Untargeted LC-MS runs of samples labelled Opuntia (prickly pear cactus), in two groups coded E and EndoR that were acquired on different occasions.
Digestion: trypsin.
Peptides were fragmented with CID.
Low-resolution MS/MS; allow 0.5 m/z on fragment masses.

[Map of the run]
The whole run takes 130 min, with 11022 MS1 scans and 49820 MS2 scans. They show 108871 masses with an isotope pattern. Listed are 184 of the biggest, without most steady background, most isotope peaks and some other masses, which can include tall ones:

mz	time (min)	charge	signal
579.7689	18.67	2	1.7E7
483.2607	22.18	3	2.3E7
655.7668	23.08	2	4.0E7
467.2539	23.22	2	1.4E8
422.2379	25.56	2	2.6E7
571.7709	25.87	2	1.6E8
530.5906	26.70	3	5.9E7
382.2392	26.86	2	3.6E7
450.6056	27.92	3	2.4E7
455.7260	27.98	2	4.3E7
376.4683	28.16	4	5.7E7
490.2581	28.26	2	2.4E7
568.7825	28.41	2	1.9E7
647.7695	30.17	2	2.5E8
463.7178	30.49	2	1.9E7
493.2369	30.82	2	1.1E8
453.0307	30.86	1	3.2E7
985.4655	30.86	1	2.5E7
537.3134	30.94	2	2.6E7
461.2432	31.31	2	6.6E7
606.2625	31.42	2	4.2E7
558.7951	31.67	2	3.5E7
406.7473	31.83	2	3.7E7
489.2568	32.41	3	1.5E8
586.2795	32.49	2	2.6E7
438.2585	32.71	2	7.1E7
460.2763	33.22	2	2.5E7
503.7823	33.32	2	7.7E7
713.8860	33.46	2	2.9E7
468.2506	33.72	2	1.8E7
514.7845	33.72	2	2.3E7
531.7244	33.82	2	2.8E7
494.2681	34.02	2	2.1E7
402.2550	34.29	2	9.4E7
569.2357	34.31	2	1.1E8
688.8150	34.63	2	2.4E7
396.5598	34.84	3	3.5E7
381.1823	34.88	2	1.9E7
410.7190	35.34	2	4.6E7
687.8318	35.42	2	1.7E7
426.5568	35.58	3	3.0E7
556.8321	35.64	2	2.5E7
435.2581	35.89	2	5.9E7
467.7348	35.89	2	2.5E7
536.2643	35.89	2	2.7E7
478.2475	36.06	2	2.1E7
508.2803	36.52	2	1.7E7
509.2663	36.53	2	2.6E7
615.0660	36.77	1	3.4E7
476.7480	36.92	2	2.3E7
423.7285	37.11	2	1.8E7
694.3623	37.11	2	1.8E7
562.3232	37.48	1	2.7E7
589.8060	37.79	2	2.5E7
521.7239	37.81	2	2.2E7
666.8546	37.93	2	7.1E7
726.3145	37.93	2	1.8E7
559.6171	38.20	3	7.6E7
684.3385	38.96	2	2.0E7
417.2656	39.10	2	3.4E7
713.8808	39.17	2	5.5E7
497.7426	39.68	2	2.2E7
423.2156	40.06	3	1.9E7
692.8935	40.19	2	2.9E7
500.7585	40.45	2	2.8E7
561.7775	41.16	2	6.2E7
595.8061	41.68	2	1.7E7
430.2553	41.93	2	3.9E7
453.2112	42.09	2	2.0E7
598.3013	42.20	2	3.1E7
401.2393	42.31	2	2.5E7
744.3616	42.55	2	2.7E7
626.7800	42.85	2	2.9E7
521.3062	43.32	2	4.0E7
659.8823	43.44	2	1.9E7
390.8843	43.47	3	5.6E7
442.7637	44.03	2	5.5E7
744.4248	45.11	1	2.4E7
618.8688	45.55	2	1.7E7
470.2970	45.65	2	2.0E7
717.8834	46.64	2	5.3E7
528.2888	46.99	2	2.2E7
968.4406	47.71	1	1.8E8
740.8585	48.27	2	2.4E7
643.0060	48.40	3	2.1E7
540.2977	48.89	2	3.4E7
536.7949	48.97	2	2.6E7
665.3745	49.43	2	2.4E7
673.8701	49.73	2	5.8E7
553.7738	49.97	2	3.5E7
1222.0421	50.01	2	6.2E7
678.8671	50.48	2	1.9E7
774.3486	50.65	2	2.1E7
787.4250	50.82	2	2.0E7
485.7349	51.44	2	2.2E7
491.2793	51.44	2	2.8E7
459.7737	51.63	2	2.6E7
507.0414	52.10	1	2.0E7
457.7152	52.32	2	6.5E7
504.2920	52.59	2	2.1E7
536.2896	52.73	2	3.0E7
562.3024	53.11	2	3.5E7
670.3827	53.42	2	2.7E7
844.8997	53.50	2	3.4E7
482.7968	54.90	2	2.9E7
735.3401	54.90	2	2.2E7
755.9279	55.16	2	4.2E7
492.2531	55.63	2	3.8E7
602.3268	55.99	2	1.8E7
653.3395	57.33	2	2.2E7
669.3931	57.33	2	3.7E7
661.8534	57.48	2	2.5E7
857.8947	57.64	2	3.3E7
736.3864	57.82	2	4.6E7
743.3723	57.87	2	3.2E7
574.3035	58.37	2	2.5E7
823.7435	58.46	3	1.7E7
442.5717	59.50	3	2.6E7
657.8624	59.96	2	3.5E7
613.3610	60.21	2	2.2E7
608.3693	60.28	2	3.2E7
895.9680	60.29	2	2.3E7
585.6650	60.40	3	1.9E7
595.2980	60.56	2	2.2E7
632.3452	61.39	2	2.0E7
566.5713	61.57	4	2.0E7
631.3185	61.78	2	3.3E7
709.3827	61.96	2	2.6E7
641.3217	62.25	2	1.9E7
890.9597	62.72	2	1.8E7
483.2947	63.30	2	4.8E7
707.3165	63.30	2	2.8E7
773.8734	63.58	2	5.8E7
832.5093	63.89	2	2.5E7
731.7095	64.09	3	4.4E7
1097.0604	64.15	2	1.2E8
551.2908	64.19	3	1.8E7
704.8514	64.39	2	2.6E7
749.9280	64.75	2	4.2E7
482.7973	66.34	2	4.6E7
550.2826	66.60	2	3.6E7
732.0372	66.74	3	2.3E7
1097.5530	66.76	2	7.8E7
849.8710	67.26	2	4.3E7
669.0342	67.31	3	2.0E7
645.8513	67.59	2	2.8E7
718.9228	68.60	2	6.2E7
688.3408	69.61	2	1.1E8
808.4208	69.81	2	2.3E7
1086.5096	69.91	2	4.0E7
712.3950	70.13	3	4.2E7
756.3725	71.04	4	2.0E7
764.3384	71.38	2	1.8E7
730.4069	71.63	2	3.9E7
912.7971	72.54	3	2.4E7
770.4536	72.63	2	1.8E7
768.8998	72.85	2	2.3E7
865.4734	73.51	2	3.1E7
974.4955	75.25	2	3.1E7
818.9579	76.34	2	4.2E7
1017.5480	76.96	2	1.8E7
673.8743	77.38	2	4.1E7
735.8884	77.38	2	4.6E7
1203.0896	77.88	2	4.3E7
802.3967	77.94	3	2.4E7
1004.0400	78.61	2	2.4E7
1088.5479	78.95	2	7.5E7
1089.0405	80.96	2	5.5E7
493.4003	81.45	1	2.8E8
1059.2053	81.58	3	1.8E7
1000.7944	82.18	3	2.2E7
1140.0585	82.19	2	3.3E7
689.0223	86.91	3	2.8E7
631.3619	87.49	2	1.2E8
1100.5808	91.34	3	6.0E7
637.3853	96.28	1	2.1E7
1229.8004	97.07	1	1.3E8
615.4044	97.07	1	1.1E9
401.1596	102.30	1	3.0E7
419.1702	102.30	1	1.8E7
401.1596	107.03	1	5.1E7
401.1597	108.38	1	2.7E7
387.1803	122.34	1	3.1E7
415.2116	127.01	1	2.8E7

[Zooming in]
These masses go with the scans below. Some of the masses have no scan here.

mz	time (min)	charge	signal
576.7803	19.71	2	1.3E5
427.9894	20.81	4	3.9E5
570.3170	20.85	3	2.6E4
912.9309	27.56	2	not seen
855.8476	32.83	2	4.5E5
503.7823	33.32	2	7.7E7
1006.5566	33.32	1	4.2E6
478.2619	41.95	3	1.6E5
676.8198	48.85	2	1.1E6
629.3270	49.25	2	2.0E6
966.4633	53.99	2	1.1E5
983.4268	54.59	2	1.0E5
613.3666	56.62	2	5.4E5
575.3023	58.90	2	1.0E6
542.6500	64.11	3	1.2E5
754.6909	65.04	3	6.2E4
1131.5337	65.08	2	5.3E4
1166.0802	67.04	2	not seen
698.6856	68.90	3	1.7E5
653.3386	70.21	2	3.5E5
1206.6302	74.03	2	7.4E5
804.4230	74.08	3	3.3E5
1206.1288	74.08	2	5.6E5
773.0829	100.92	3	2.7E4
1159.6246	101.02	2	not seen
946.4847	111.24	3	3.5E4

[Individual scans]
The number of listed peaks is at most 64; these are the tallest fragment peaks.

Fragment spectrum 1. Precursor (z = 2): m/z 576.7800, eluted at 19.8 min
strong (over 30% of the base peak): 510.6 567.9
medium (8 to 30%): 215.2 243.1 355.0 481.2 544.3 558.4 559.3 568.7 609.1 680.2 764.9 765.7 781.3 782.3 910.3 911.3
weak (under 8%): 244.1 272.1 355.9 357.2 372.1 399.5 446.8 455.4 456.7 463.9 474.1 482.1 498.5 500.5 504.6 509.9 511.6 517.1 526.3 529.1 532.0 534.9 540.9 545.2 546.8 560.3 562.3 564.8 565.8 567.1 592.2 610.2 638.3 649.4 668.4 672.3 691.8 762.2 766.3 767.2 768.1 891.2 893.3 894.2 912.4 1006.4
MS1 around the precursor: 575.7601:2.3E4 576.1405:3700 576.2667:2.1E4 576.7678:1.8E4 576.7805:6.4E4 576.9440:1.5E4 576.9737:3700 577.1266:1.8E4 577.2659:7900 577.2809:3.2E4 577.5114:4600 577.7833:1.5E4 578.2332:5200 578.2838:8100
Marked peaks:
  481.2 y4
  609.1 y5 +Q
  680.2 y6 +A
  781.3 y7 +T
  910.3 y8 +E
  243.1 b2 +IE
  372.1 b3 +E
  544.3 b5 +TA
  672.3 b6 +Q
  1006.4 b9 +GNY
  592.2 y5-NH3
  893.3 y8-NH3
  526.3 b5-H2O
  215.2 a2
  567.9 precursor-H2O^2
  482.1 y4 M+1
  545.2 b5 M+1
  610.2 y5 M+1
  782.3 y7 M+1
  894.2 y8-NH3 M+1
  911.3 y8 M+1
Hits: {"IEETAQGNYK": "99%"}

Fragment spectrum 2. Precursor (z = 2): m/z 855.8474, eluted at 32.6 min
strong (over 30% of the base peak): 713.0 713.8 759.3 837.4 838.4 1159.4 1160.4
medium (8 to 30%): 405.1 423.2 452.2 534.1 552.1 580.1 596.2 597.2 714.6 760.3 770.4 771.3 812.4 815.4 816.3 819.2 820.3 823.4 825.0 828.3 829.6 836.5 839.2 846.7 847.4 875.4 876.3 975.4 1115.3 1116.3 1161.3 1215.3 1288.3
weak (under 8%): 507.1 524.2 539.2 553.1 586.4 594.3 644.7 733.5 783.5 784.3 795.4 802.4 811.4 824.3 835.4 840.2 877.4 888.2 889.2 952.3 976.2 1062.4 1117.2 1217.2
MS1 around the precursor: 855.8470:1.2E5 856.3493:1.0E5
Marked peaks:
  452.2 y4
  539.2 y5 +S
  596.2 y6 +G
  759.3 y7 +Y
  888.2 y8 +E
  975.4 y9 +S
  1062.4 y10 +S
  1159.4 y11 +P
  580.1 y11^2
  644.7 y12^2 +E
  812.4 y15^2 +GYD
  423.2 b4
  552.1 b5 +E
  823.4 b8 +PSS
  952.3 b9 +E
  1115.3 b10 +Y
  405.1 b4-H2O
  534.1 b5-H2O
  524.2 a5
  846.7 precursor-H2O^2
  553.1 b5 M+1
  597.2 y6 M+1
  760.3 y7 M+1
  824.3 b8 M+1
  976.2 y9 M+1
  1160.4 y11 M+1
Hits: {"SGYDEPSSEYGSGYGR": "99%"}

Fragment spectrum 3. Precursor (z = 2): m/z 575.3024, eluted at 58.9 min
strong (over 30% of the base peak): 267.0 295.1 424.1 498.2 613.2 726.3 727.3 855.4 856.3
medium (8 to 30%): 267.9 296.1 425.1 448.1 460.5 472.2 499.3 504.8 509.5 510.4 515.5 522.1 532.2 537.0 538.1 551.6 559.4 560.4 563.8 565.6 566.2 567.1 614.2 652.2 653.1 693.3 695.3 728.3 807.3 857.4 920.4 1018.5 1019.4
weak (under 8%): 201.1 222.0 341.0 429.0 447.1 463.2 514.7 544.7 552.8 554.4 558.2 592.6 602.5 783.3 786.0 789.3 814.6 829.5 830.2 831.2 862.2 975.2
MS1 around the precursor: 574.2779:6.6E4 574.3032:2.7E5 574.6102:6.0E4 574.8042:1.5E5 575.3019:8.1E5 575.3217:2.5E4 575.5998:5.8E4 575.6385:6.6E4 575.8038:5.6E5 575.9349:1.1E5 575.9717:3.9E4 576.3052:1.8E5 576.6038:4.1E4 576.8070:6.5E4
Marked peaks:
  498.2 y4
  613.2 y5 +D
  726.3 y6 +I
  855.4 y7 +E
  1018.5 y8 +Y
  295.1 b2 +MY
  424.1 b3 +E
  537.0 b4 +I
  652.2 b5 +D
  862.2 b7 +PL
  267.0 a2
  566.2 precursor-H2O^2
  425.1 b3 M+1
  499.3 y4 M+1
  538.1 b4 M+1
  614.2 y5 M+1
  653.1 b5 M+1
  727.3 y6 M+1
  856.3 y7 M+1
  1019.4 y8 M+1
Hits: {"MYEIDPLLR": "99%"}

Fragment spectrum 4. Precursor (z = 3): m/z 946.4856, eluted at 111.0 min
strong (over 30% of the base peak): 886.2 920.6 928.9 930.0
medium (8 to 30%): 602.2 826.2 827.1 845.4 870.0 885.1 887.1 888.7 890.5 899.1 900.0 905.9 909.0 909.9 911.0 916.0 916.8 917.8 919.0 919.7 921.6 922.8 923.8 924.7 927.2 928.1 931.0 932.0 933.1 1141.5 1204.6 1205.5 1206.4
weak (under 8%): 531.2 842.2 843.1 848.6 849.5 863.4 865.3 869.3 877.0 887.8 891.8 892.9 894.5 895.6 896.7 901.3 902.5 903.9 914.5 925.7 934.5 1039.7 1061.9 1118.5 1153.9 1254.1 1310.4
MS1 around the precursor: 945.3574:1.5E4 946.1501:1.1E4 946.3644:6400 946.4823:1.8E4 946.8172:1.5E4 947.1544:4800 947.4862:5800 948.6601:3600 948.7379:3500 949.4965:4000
Marked peaks:
  531.2 y5
  602.2 y6 +A
  843.1 y15^2
  920.6 y17^2 +VG
  1204.6 y22^2
  865.3 b8
  922.8 b17^2
  1310.4 b24^2
Hits: {"EVSIPPELMVGSSEQLFDYIAEALAK picked at isotope +1": "60%"}

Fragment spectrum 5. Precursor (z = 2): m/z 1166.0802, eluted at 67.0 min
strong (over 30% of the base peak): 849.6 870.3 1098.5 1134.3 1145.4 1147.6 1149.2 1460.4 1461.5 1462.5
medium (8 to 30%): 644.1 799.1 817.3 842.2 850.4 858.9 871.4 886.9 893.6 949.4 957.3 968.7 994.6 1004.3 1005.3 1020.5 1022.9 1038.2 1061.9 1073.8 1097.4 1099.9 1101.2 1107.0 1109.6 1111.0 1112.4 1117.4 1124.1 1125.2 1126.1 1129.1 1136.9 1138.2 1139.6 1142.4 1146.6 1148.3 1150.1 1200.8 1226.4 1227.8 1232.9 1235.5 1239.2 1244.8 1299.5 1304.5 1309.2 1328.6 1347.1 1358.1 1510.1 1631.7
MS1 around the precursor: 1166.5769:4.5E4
Marked peaks: no ion series assigned
Hits: unidentified

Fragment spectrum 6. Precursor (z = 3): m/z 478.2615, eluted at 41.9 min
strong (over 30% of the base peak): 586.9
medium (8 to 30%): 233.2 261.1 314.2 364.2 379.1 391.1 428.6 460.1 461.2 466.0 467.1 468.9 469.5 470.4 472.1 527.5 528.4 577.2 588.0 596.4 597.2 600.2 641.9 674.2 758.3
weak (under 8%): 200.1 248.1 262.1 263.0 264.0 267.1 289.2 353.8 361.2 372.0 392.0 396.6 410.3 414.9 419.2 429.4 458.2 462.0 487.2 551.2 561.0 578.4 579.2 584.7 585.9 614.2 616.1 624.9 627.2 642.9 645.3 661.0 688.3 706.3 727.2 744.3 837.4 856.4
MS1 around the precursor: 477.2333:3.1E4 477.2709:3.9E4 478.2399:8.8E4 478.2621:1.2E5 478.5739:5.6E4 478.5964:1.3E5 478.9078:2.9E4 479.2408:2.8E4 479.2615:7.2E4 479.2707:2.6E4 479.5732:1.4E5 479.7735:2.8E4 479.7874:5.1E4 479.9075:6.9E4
Marked peaks:
  248.1 y2 +TK
  379.1 y3 +M
  577.2 y5 +VV
  706.3 y6 +E
  353.8 y6^2
  410.3 y7^2 +L
  561.0 y10^2 +GDE
  624.9 y11^2 +K
  614.2 b6
  364.2 b7^2 +L
  856.4 b8 +E
  428.6 b8^2
  361.2 y3-H2O
  461.2 y4-NH3
  469.5 b9-H2O^2
  462.0 y4-NH3 M+1
  578.4 y5 M+1
Hits: {"ALKGDELEVVMTK": "99%"}

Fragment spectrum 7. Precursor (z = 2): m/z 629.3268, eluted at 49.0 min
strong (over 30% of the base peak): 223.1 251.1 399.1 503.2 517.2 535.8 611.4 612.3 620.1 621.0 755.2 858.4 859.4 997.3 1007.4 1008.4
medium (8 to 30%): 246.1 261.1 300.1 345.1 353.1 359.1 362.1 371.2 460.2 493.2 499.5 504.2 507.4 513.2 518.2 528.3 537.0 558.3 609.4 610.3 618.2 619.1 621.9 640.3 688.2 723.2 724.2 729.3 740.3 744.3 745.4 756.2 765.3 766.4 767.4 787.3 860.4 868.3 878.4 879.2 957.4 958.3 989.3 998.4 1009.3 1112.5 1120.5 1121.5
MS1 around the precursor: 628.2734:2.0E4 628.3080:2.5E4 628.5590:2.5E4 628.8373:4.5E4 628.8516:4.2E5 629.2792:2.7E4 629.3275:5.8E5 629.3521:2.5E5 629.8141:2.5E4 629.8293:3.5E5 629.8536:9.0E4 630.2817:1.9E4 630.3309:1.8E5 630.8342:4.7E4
Marked peaks:
  261.1 y2 +NK
  503.2 y4 +LE
  618.2 y5 +D
  765.3 y6 +F
  878.4 y7 +L
  1007.4 y8 +E
  1120.5 y9 +I
  251.1 b2 +HI
  493.2 b4 +EL
  640.3 b5 +F
  755.2 b6 +D
  868.3 b7 +L
  997.3 b8 +E
  362.1 b3-H2O
  223.1 a2
  620.1 precursor-H2O^2
  756.2 b6 M+1
  879.2 y7 M+1
  998.4 b8 M+1
  1008.4 y8 M+1
  1121.5 y9 M+1
Hits: {"HIELFDLENK": "99%"}

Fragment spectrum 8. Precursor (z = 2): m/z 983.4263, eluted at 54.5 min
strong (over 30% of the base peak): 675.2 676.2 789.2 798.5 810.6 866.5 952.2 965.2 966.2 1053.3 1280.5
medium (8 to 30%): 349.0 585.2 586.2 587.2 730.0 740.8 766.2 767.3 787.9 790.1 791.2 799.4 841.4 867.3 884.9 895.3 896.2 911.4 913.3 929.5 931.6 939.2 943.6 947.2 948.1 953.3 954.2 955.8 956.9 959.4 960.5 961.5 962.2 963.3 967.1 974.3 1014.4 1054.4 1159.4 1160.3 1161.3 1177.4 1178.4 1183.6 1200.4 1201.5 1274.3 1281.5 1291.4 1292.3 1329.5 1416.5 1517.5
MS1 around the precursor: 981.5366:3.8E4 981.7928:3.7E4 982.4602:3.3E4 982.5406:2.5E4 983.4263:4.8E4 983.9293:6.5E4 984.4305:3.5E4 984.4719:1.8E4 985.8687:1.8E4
Marked peaks:
  349.0 y3 +SSR
  675.2 y6 +PND
  789.2 y7 +N
  952.2 y8 +Y
  1053.3 y9 +T
  1200.4 y10 +F
  1329.5 y11 +E
  1416.5 y12 +S
  1517.5 y13 +T
  766.2 b7
  913.3 b8 +F
  1014.4 b9 +T
  1177.4 b10 +Y
  1291.4 b11 +N
  895.3 b8-H2O
  1159.4 b10-H2O
  1274.3 b11-NH3
  974.3 precursor-H2O^2
  676.2 y6 M+1
  767.3 b7 M+1
  790.1 y7 M+1
  896.2 b8-H2O M+1
  953.3 y8 M+1
  1054.4 y9 M+1
  1160.3 b10-H2O M+1
  1178.4 b10 M+1
  1201.5 y10 M+1
  1292.3 b11 M+1
Hits: {"YGLDTSEFTYNPNDSSR": "98%"}

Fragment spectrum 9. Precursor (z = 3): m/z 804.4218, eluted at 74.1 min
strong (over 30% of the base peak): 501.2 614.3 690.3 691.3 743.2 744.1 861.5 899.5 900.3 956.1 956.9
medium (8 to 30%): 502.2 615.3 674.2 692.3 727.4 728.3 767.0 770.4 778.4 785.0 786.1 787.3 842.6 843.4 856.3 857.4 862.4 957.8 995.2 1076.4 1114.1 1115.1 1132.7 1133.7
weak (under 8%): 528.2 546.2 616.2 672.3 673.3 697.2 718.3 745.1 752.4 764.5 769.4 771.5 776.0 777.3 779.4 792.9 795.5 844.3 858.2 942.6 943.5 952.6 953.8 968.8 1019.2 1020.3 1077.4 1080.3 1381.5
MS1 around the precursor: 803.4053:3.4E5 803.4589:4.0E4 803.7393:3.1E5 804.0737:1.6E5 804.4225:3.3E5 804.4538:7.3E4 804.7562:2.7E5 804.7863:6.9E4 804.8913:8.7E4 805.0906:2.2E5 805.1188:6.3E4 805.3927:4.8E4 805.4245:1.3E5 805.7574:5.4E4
Marked peaks:
  501.2 y5
  614.3 y6 +L
  727.4 y7 +I
  856.3 y8 +E
  1076.4 y10 +GY
  861.5 y16^2
  690.3 b6
  787.3 b7 +P
  778.4 b14^2
  842.6 b15^2 +E
  899.5 b16^2 +I
  956.1 b17^2 +L
  672.3 b6-H2O
  502.2 y5 M+1
  857.4 y8 M+1
  1077.4 y10 M+1
Hits: {"LLTQAYPTANDFGYEILPSAVK": "90%"}

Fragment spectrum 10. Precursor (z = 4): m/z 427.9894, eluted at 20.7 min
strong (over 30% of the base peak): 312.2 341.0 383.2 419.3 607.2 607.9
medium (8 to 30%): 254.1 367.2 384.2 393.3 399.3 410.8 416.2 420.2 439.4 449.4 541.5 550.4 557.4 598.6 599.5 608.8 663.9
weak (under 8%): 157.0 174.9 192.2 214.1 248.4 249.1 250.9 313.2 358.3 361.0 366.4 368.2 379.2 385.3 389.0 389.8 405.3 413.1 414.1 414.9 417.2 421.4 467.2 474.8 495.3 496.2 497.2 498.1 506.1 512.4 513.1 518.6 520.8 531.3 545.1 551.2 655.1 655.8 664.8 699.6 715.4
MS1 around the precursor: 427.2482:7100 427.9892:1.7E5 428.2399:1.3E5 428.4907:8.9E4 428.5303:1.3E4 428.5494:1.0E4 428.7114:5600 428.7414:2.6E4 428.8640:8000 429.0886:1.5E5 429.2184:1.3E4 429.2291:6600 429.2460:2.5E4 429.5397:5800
Marked peaks:
  312.2 y2 +HR
  383.2 y3 +A
  496.2 y4 +I
  557.4 y9^2
  607.9 y10^2 +T
  254.1 b2 +RP
  367.2 b3 +L
  495.3 b4 +Q
  550.4 b9^2
  607.2 b10^2 +N
  663.9 b11^2 +I
  541.5 b9-H2O^2
  384.2 y3 M+1
Hits: {"RPLQTSRPYNIAHR": "99%"}

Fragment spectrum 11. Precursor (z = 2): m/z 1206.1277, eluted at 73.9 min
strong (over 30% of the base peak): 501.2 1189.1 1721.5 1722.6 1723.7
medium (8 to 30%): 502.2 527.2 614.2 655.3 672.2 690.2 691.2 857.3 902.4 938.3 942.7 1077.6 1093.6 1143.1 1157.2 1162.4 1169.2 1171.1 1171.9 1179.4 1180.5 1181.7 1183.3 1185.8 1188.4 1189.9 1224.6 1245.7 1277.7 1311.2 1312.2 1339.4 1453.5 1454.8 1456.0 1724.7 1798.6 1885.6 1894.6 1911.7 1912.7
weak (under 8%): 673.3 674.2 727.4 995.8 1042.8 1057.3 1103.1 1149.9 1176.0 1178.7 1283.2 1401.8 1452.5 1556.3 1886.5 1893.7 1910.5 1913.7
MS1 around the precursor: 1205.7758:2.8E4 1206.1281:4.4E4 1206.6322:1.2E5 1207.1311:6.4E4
The same neutral mass as scan 9, in a different charge state and at about the same time. Shared peaks include scan 9's b6, y5, y6 and y7.
Marked peaks:
  501.2 y5
  614.2 y6 +L
  727.4 y7 +I
  1452.5 y13
  1721.5 y16 +PTA
  1042.8 y19^2 +QAY
  527.2 b5
  690.2 b6 +Y
  1188.4 b11
  672.2 b6-H2O
  1893.7 b17-NH3
  1894.6 b17-NH3 M+1
Hits: {"LLTQAYPTANDFGYEILPSAVK": "90%"}

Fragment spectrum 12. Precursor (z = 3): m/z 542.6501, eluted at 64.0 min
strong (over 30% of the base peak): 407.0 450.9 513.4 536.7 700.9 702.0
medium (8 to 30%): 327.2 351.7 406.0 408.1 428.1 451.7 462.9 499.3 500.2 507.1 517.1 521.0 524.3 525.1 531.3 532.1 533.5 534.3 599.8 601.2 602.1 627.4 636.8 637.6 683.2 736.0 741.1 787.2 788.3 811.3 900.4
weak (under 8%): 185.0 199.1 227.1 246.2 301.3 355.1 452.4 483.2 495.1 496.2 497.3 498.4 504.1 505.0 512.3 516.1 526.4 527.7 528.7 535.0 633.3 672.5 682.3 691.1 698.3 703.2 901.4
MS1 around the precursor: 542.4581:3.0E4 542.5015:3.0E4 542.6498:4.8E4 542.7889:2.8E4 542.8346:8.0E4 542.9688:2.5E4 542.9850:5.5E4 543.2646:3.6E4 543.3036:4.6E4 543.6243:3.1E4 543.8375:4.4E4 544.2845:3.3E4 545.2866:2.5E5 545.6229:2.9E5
Marked peaks:
  246.2 y2 +VK
  601.2 y5 +PEE
  301.3 y5^2
  351.7 y6^2 +T
  636.8 y11^2
  355.1 b3 +KLI
  698.3 b6 +DLD
  811.3 b7 +L
  462.9 b8^2 +L
  513.4 b9^2 +T
  691.1 b12^2 +PEE
  627.4 y11-H2O^2
  327.2 a3
  536.7 precursor-H2O^3
  602.1 y5 M+1
Hits: {"KLIDLDLLTPEEVK": "70%"}

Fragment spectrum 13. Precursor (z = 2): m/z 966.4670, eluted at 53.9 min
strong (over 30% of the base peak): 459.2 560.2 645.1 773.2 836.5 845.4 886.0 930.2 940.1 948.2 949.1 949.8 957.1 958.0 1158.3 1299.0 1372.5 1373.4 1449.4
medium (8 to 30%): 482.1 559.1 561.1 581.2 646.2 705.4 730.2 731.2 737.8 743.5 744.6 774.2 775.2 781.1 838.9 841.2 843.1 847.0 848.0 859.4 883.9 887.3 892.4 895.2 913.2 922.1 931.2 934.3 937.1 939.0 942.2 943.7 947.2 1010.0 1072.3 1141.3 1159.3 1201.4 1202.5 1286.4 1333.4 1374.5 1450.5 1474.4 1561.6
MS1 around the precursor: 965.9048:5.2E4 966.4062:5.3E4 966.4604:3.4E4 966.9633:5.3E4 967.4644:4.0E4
Marked peaks:
  459.2 y4
  560.2 y5 +T
  730.2 y7 +GI
  845.4 y8 +D
  1333.4 y12
  1561.6 y14 +ID
  887.3 y16^2 +VI
  843.1 b8
  1372.5 b13
  1072.3 y10-NH3
  1201.4 y11-NH3
  581.2 b6-H2O
  957.1 precursor-H2O^2
  561.1 y5 M+1
  1373.4 b13 M+1
Hits: {"GTVIIDDEDEDGITGNLR": "99%"}

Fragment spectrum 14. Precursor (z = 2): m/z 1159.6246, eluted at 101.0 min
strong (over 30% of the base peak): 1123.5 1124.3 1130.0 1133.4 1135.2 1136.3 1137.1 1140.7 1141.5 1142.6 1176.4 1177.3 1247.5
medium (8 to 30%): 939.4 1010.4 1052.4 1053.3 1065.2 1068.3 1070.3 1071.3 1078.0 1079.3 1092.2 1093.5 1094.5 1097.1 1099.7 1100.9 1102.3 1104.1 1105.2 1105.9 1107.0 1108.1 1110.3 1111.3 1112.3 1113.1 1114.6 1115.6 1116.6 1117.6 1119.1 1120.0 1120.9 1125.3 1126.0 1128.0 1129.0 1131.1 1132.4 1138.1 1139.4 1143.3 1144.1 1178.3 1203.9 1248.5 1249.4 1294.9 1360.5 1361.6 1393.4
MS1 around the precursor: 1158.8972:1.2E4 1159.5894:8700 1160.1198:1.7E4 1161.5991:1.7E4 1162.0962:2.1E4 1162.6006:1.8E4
Marked peaks:
  1079.3 y10
  1176.4 y11 +P
  1247.5 y12 +A
  1360.5 y13 +L
  1141.5 b11
  939.4 b9-H2O
  1142.6 b11 M+1
  1177.3 y11 M+1
  1248.5 y12 M+1
Hits: {"MTIINAISLLAPVMGAEITC(cam)AK picked at isotope +1": "35%"}

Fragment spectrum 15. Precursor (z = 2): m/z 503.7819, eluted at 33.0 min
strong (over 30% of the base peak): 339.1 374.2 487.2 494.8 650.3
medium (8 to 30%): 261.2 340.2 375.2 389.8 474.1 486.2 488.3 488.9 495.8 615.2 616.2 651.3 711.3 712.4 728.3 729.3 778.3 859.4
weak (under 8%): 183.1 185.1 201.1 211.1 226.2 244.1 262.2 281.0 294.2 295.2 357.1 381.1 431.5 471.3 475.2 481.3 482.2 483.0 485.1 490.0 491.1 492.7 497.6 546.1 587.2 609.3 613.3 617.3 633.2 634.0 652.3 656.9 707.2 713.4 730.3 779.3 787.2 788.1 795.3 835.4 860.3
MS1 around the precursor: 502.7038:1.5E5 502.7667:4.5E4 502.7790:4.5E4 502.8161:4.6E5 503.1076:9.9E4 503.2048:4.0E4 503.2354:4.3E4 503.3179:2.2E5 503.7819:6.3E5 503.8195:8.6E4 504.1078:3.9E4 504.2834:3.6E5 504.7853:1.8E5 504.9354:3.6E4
Marked peaks:
  261.2 y2 +NK
  374.2 y3 +I
  487.2 y4 +L
  650.3 y5 +Y
  778.3 y6 +Q
  389.8 y6^2
  859.4 y7-H2O
  211.1 b2-H2O
  339.1 b3-H2O
  615.2 b5-H2O
  728.3 b6-H2O
  201.1 a2
  494.8 precursor-H2O^2
  375.2 y3 M+1
  488.3 y4 M+1
  651.3 y5 M+1
  779.3 y6 M+1
Hits: {"EVQYLINK": "85%", "EVQYLLNK": "15%"}

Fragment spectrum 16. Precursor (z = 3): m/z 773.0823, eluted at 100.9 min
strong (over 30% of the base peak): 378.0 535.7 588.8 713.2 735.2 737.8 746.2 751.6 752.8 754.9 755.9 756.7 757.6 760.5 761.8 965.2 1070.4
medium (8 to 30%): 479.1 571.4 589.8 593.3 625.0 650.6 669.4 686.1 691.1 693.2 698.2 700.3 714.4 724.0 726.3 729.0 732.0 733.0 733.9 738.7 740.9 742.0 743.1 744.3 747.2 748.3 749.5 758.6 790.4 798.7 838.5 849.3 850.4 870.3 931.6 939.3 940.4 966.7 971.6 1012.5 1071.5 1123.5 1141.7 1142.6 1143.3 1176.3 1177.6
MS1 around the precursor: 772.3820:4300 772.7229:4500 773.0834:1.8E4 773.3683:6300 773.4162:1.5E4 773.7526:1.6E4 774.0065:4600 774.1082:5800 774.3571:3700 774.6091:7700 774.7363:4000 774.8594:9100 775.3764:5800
Marked peaks:
  378.0 y3 +C(cam)AK
  479.1 y4 +T
  849.3 y8
  1176.3 y11 +PVM
  588.8 y11^2
  737.8 y14^2 +LLA
  1070.4 b10
  1141.7 b11 +A
  571.4 b11^2
  669.4 b13^2 +PV
  735.2 b14^2 +M
  850.4 y8 M+1
  1071.5 b10 M+1
Hits: {"MTIINAISLLAPVMGAEITC(cam)AK": "90%"}

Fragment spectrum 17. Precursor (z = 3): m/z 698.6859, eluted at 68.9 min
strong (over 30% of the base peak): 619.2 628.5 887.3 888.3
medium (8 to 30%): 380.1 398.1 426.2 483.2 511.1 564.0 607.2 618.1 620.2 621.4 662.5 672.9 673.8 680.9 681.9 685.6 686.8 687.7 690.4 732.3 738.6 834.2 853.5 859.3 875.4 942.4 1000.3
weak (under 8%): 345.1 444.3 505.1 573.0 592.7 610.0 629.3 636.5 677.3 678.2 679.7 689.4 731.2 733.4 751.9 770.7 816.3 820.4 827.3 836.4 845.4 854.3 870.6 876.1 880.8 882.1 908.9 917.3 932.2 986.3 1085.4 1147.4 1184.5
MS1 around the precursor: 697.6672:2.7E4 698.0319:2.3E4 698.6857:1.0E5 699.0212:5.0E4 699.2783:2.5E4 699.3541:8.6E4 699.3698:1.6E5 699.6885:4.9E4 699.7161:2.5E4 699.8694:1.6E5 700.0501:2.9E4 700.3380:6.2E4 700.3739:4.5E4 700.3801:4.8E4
Marked peaks:
  345.1 y3 +TPK
  505.1 y4 +C(cam)
  619.2 y5 +N
  732.3 y6 +L
  845.4 y7 +L
  731.2 b6
  859.3 b8 +GA
  681.9 b13^2
  875.4 b16^2 +LNC(cam)
  827.3 y7-H2O
  672.9 b13-H2O^2
  618.1 b5 or y11^2
  738.6 b14^2 or y14^2
  620.2 y5 M+1
  733.4 y6 M+1
Hits: {"IFVEELGASESSLLNC(cam)TPK": "99%"}

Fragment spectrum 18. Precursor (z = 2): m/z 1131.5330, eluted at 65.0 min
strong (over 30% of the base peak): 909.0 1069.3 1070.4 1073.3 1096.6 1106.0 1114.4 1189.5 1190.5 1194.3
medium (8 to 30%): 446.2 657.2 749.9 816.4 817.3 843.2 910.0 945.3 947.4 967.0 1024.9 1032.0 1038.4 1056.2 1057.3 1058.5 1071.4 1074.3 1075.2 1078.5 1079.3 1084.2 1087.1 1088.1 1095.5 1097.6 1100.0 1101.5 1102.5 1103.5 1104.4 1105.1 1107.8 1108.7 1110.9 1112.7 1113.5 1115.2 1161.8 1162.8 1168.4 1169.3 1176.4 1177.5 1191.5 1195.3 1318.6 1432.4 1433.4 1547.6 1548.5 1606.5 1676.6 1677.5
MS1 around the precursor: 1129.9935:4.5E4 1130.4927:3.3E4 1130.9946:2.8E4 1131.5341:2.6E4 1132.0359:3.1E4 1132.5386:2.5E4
Marked peaks:
  446.2 y4
  816.4 y8
  945.3 y9 +E
  1189.5 y11 +PF
  1318.6 y12 +E
  1432.4 y13 +N
  1547.6 y14 +D
  1676.6 y15 +E
  1024.9 y18^2 +QMI
  1073.3 b9
  1056.2 b9-NH3
  817.3 y8 M+1
  1057.3 b9-NH3 M+1
  1074.3 b9 M+1
  1433.4 y13 M+1
  1548.5 y14 M+1
  1677.5 y15 M+1
Hits: {"VNQMIEDNEPFEGEALLDAK": "90%"}

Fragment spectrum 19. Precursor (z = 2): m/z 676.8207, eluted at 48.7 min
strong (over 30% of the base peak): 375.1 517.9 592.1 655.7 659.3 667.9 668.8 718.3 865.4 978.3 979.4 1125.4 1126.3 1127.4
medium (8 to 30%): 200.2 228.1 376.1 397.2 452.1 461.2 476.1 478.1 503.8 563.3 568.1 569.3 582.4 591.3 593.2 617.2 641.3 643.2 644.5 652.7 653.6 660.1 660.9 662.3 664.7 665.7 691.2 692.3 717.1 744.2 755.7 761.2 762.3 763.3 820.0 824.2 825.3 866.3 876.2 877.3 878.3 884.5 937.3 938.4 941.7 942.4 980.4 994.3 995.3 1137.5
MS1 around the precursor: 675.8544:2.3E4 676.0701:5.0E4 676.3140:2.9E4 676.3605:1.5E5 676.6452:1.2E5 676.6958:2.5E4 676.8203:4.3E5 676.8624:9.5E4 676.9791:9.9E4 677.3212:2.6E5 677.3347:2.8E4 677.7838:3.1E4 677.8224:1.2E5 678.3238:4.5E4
Marked peaks:
  478.1 y4
  592.1 y5 +N
  691.2 y6 +V
  762.3 y7 +A
  877.3 y8 +D
  978.3 y9 +T
  1125.4 y10 +F
  228.1 b2 +NL
  375.1 b3 +F
  476.1 b4 +T
  591.3 b5 +D
  662.3 b6 +A
  761.2 b7 +V
  563.3 y10^2 or a5
  744.2 b7-NH3 or y7-H2O
  667.9 precursor-H2O^2
  376.1 b3 M+1
  593.2 y5 M+1
  692.3 y6 M+1
  763.3 y7 M+1
  878.3 y8 M+1
  979.4 y9 M+1
  1126.3 y10 M+1
Hits: {"NLFTDAVNTDDK": "99%"}

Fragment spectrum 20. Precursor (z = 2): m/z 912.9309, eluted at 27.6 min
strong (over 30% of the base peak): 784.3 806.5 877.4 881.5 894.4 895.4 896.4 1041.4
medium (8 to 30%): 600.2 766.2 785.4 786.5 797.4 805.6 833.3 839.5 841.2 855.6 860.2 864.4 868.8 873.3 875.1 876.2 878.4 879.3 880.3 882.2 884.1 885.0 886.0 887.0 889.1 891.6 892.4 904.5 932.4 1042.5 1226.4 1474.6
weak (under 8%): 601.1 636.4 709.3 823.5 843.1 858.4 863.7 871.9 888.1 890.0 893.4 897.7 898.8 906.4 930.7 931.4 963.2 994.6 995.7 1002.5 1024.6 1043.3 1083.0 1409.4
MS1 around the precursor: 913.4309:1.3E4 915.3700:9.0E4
Marked peaks:
  600.2 y6
  784.3 y8 +PS
  931.4 y9 +F
  1002.5 y10 +A
  709.3 b7
  823.5 b8 +N
  894.4 b9 +A
  1041.4 b10 +F
  766.2 y8-H2O
  876.2 b9-H2O
  877.4 b9-NH3
  601.1 y6 M+1
  785.4 y8 M+1
  878.4 b9-NH3 M+1
  1042.5 b10 M+1
Hits: {"LTHGGENNAFPSPSPDGK": "90%"}

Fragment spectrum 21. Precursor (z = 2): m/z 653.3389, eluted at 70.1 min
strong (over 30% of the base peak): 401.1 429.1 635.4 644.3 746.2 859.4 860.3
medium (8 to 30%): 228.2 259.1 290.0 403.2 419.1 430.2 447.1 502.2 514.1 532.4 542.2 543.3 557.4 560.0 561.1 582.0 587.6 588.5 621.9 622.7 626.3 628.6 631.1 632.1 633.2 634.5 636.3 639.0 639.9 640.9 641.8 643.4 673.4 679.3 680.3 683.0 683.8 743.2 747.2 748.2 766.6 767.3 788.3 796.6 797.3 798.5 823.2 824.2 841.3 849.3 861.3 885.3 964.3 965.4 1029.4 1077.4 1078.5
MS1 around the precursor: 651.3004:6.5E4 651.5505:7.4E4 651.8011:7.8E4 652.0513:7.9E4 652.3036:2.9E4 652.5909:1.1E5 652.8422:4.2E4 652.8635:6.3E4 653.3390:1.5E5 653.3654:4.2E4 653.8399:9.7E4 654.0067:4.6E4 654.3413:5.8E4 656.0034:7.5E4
Marked peaks:
  290.0 y2 +DR
  403.2 y3 +I
  502.2 y4 +V
  746.2 y6 +DE
  859.4 y7 +I
  1029.4 y9 +GI
  447.1 b4
  841.3 y7-H2O
  259.1 b2-H2O
  429.1 b4-H2O
  542.2 b5-H2O
  885.3 b8-H2O
  419.1 a4
  644.3 precursor-H2O^2
  430.2 b4-H2O M+1
  747.2 y6 M+1
  860.3 y7 M+1
Hits: {"EFGIIDEVIDR": "99%"}

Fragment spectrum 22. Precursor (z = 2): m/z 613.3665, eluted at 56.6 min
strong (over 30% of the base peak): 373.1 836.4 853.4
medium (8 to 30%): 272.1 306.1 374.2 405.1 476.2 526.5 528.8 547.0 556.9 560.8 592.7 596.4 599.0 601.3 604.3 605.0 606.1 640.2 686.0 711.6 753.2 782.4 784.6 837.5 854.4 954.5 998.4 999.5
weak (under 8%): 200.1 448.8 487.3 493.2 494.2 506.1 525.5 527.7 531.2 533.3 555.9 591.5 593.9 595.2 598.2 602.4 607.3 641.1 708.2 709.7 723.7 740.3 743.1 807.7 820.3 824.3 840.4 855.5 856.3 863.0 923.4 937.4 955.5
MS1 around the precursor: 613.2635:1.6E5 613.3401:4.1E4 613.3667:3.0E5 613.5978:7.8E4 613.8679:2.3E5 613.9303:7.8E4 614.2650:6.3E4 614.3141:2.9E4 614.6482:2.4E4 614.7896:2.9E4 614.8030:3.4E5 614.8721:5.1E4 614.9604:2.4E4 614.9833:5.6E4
Marked peaks:
  272.1 y2 +PR
  373.1 y3 +T
  840.4 y7
  998.4 y9 +GT
  740.3 b7
  853.4 b8 +L
  954.5 b9 +T
  923.4 y8-H2O
  836.4 b8-NH3
  937.4 b9-NH3
  200.1 a2
  604.3 precursor-H2O^2
  374.2 y3 M+1
  837.5 b8-NH3 M+1
  854.4 b8 M+1
  955.5 b9 M+1
Hits: {"NIGTLQLLTPR": "98%"}

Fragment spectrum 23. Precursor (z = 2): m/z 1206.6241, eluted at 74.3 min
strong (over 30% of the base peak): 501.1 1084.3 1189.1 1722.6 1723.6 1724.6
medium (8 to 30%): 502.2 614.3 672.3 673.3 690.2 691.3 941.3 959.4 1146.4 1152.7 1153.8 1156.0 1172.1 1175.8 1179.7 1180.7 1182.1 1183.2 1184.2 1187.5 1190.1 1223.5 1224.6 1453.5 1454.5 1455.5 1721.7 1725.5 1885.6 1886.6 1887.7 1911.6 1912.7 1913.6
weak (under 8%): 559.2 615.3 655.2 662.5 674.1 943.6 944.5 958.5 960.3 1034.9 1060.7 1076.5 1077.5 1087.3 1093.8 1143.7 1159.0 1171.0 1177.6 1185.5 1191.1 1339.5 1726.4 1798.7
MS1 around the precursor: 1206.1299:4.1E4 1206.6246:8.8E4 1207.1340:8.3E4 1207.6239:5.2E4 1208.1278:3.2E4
Marked peaks:
  501.1 y5
  614.3 y6 +L
  1076.5 y10
  1223.5 y11 +F
  1453.5 y13 +N(deam)D
  1722.6 y16 +PTA
  1885.6 y17 +Y
  943.6 y17^2
  690.2 b6
  959.4 b9 +PTA
  1798.7 b16
  1911.6 b17 +L
  1084.3 y20-H2O^2
  672.3 b6-H2O
  941.3 b9-H2O
  502.2 y5 M+1
  691.3 b6 M+1
  960.3 b9 M+1
  1224.6 y11 M+1
  1454.5 y13 M+1
  1723.6 y16 M+1
  1886.6 y17 M+1
  1912.7 b17 M+1
Hits: {"LLTQAYPTAN(deam)DFGYEILPSAVK": "25%"}

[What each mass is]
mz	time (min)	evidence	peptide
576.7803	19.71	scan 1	IEETAQGNYK
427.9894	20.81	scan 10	RPLQTSRPYNIAHR
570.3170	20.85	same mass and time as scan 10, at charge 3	RPLQTSRPYNIAHR
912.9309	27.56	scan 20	LTHGGENNAFPSPSPDGK
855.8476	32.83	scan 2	SGYDEPSSEYGSGYGR
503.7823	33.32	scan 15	EVQYLINK
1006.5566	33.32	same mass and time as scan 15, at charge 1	EVQYLINK
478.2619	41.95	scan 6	ALKGDELEVVMTK
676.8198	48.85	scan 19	NLFTDAVNTDDK
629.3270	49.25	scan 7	HIELFDLENK
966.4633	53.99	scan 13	GTVIIDDEDEDGITGNLR
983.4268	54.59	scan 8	YGLDTSEFTYNPNDSSR
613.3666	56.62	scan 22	NIGTLQLLTPR
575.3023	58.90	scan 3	MYEIDPLLR
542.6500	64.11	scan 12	KLIDLDLLTPEEVK (uncertain)
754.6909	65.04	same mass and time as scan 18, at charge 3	VNQMIEDNEPFEGEALLDAK
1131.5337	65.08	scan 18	VNQMIEDNEPFEGEALLDAK
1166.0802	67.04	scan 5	not assigned
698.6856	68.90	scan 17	IFVEELGASESSLLNC(cam)TPK
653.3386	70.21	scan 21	EFGIIDEVIDR
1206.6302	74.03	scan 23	LLTQAYPTAN(deam)DFGYEILPSAVK (only a guess)
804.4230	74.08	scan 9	LLTQAYPTANDFGYEILPSAVK
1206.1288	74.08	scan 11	LLTQAYPTANDFGYEILPSAVK
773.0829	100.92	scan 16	MTIINAISLLAPVMGAEITC(cam)AK
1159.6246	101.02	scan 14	MTIINAISLLAPVMGAEITC(cam)AK picked at isotope +1 (only a guess)
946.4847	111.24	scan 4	EVSIPPELMVGSSEQLFDYIAEALAK picked at isotope +1 (uncertain)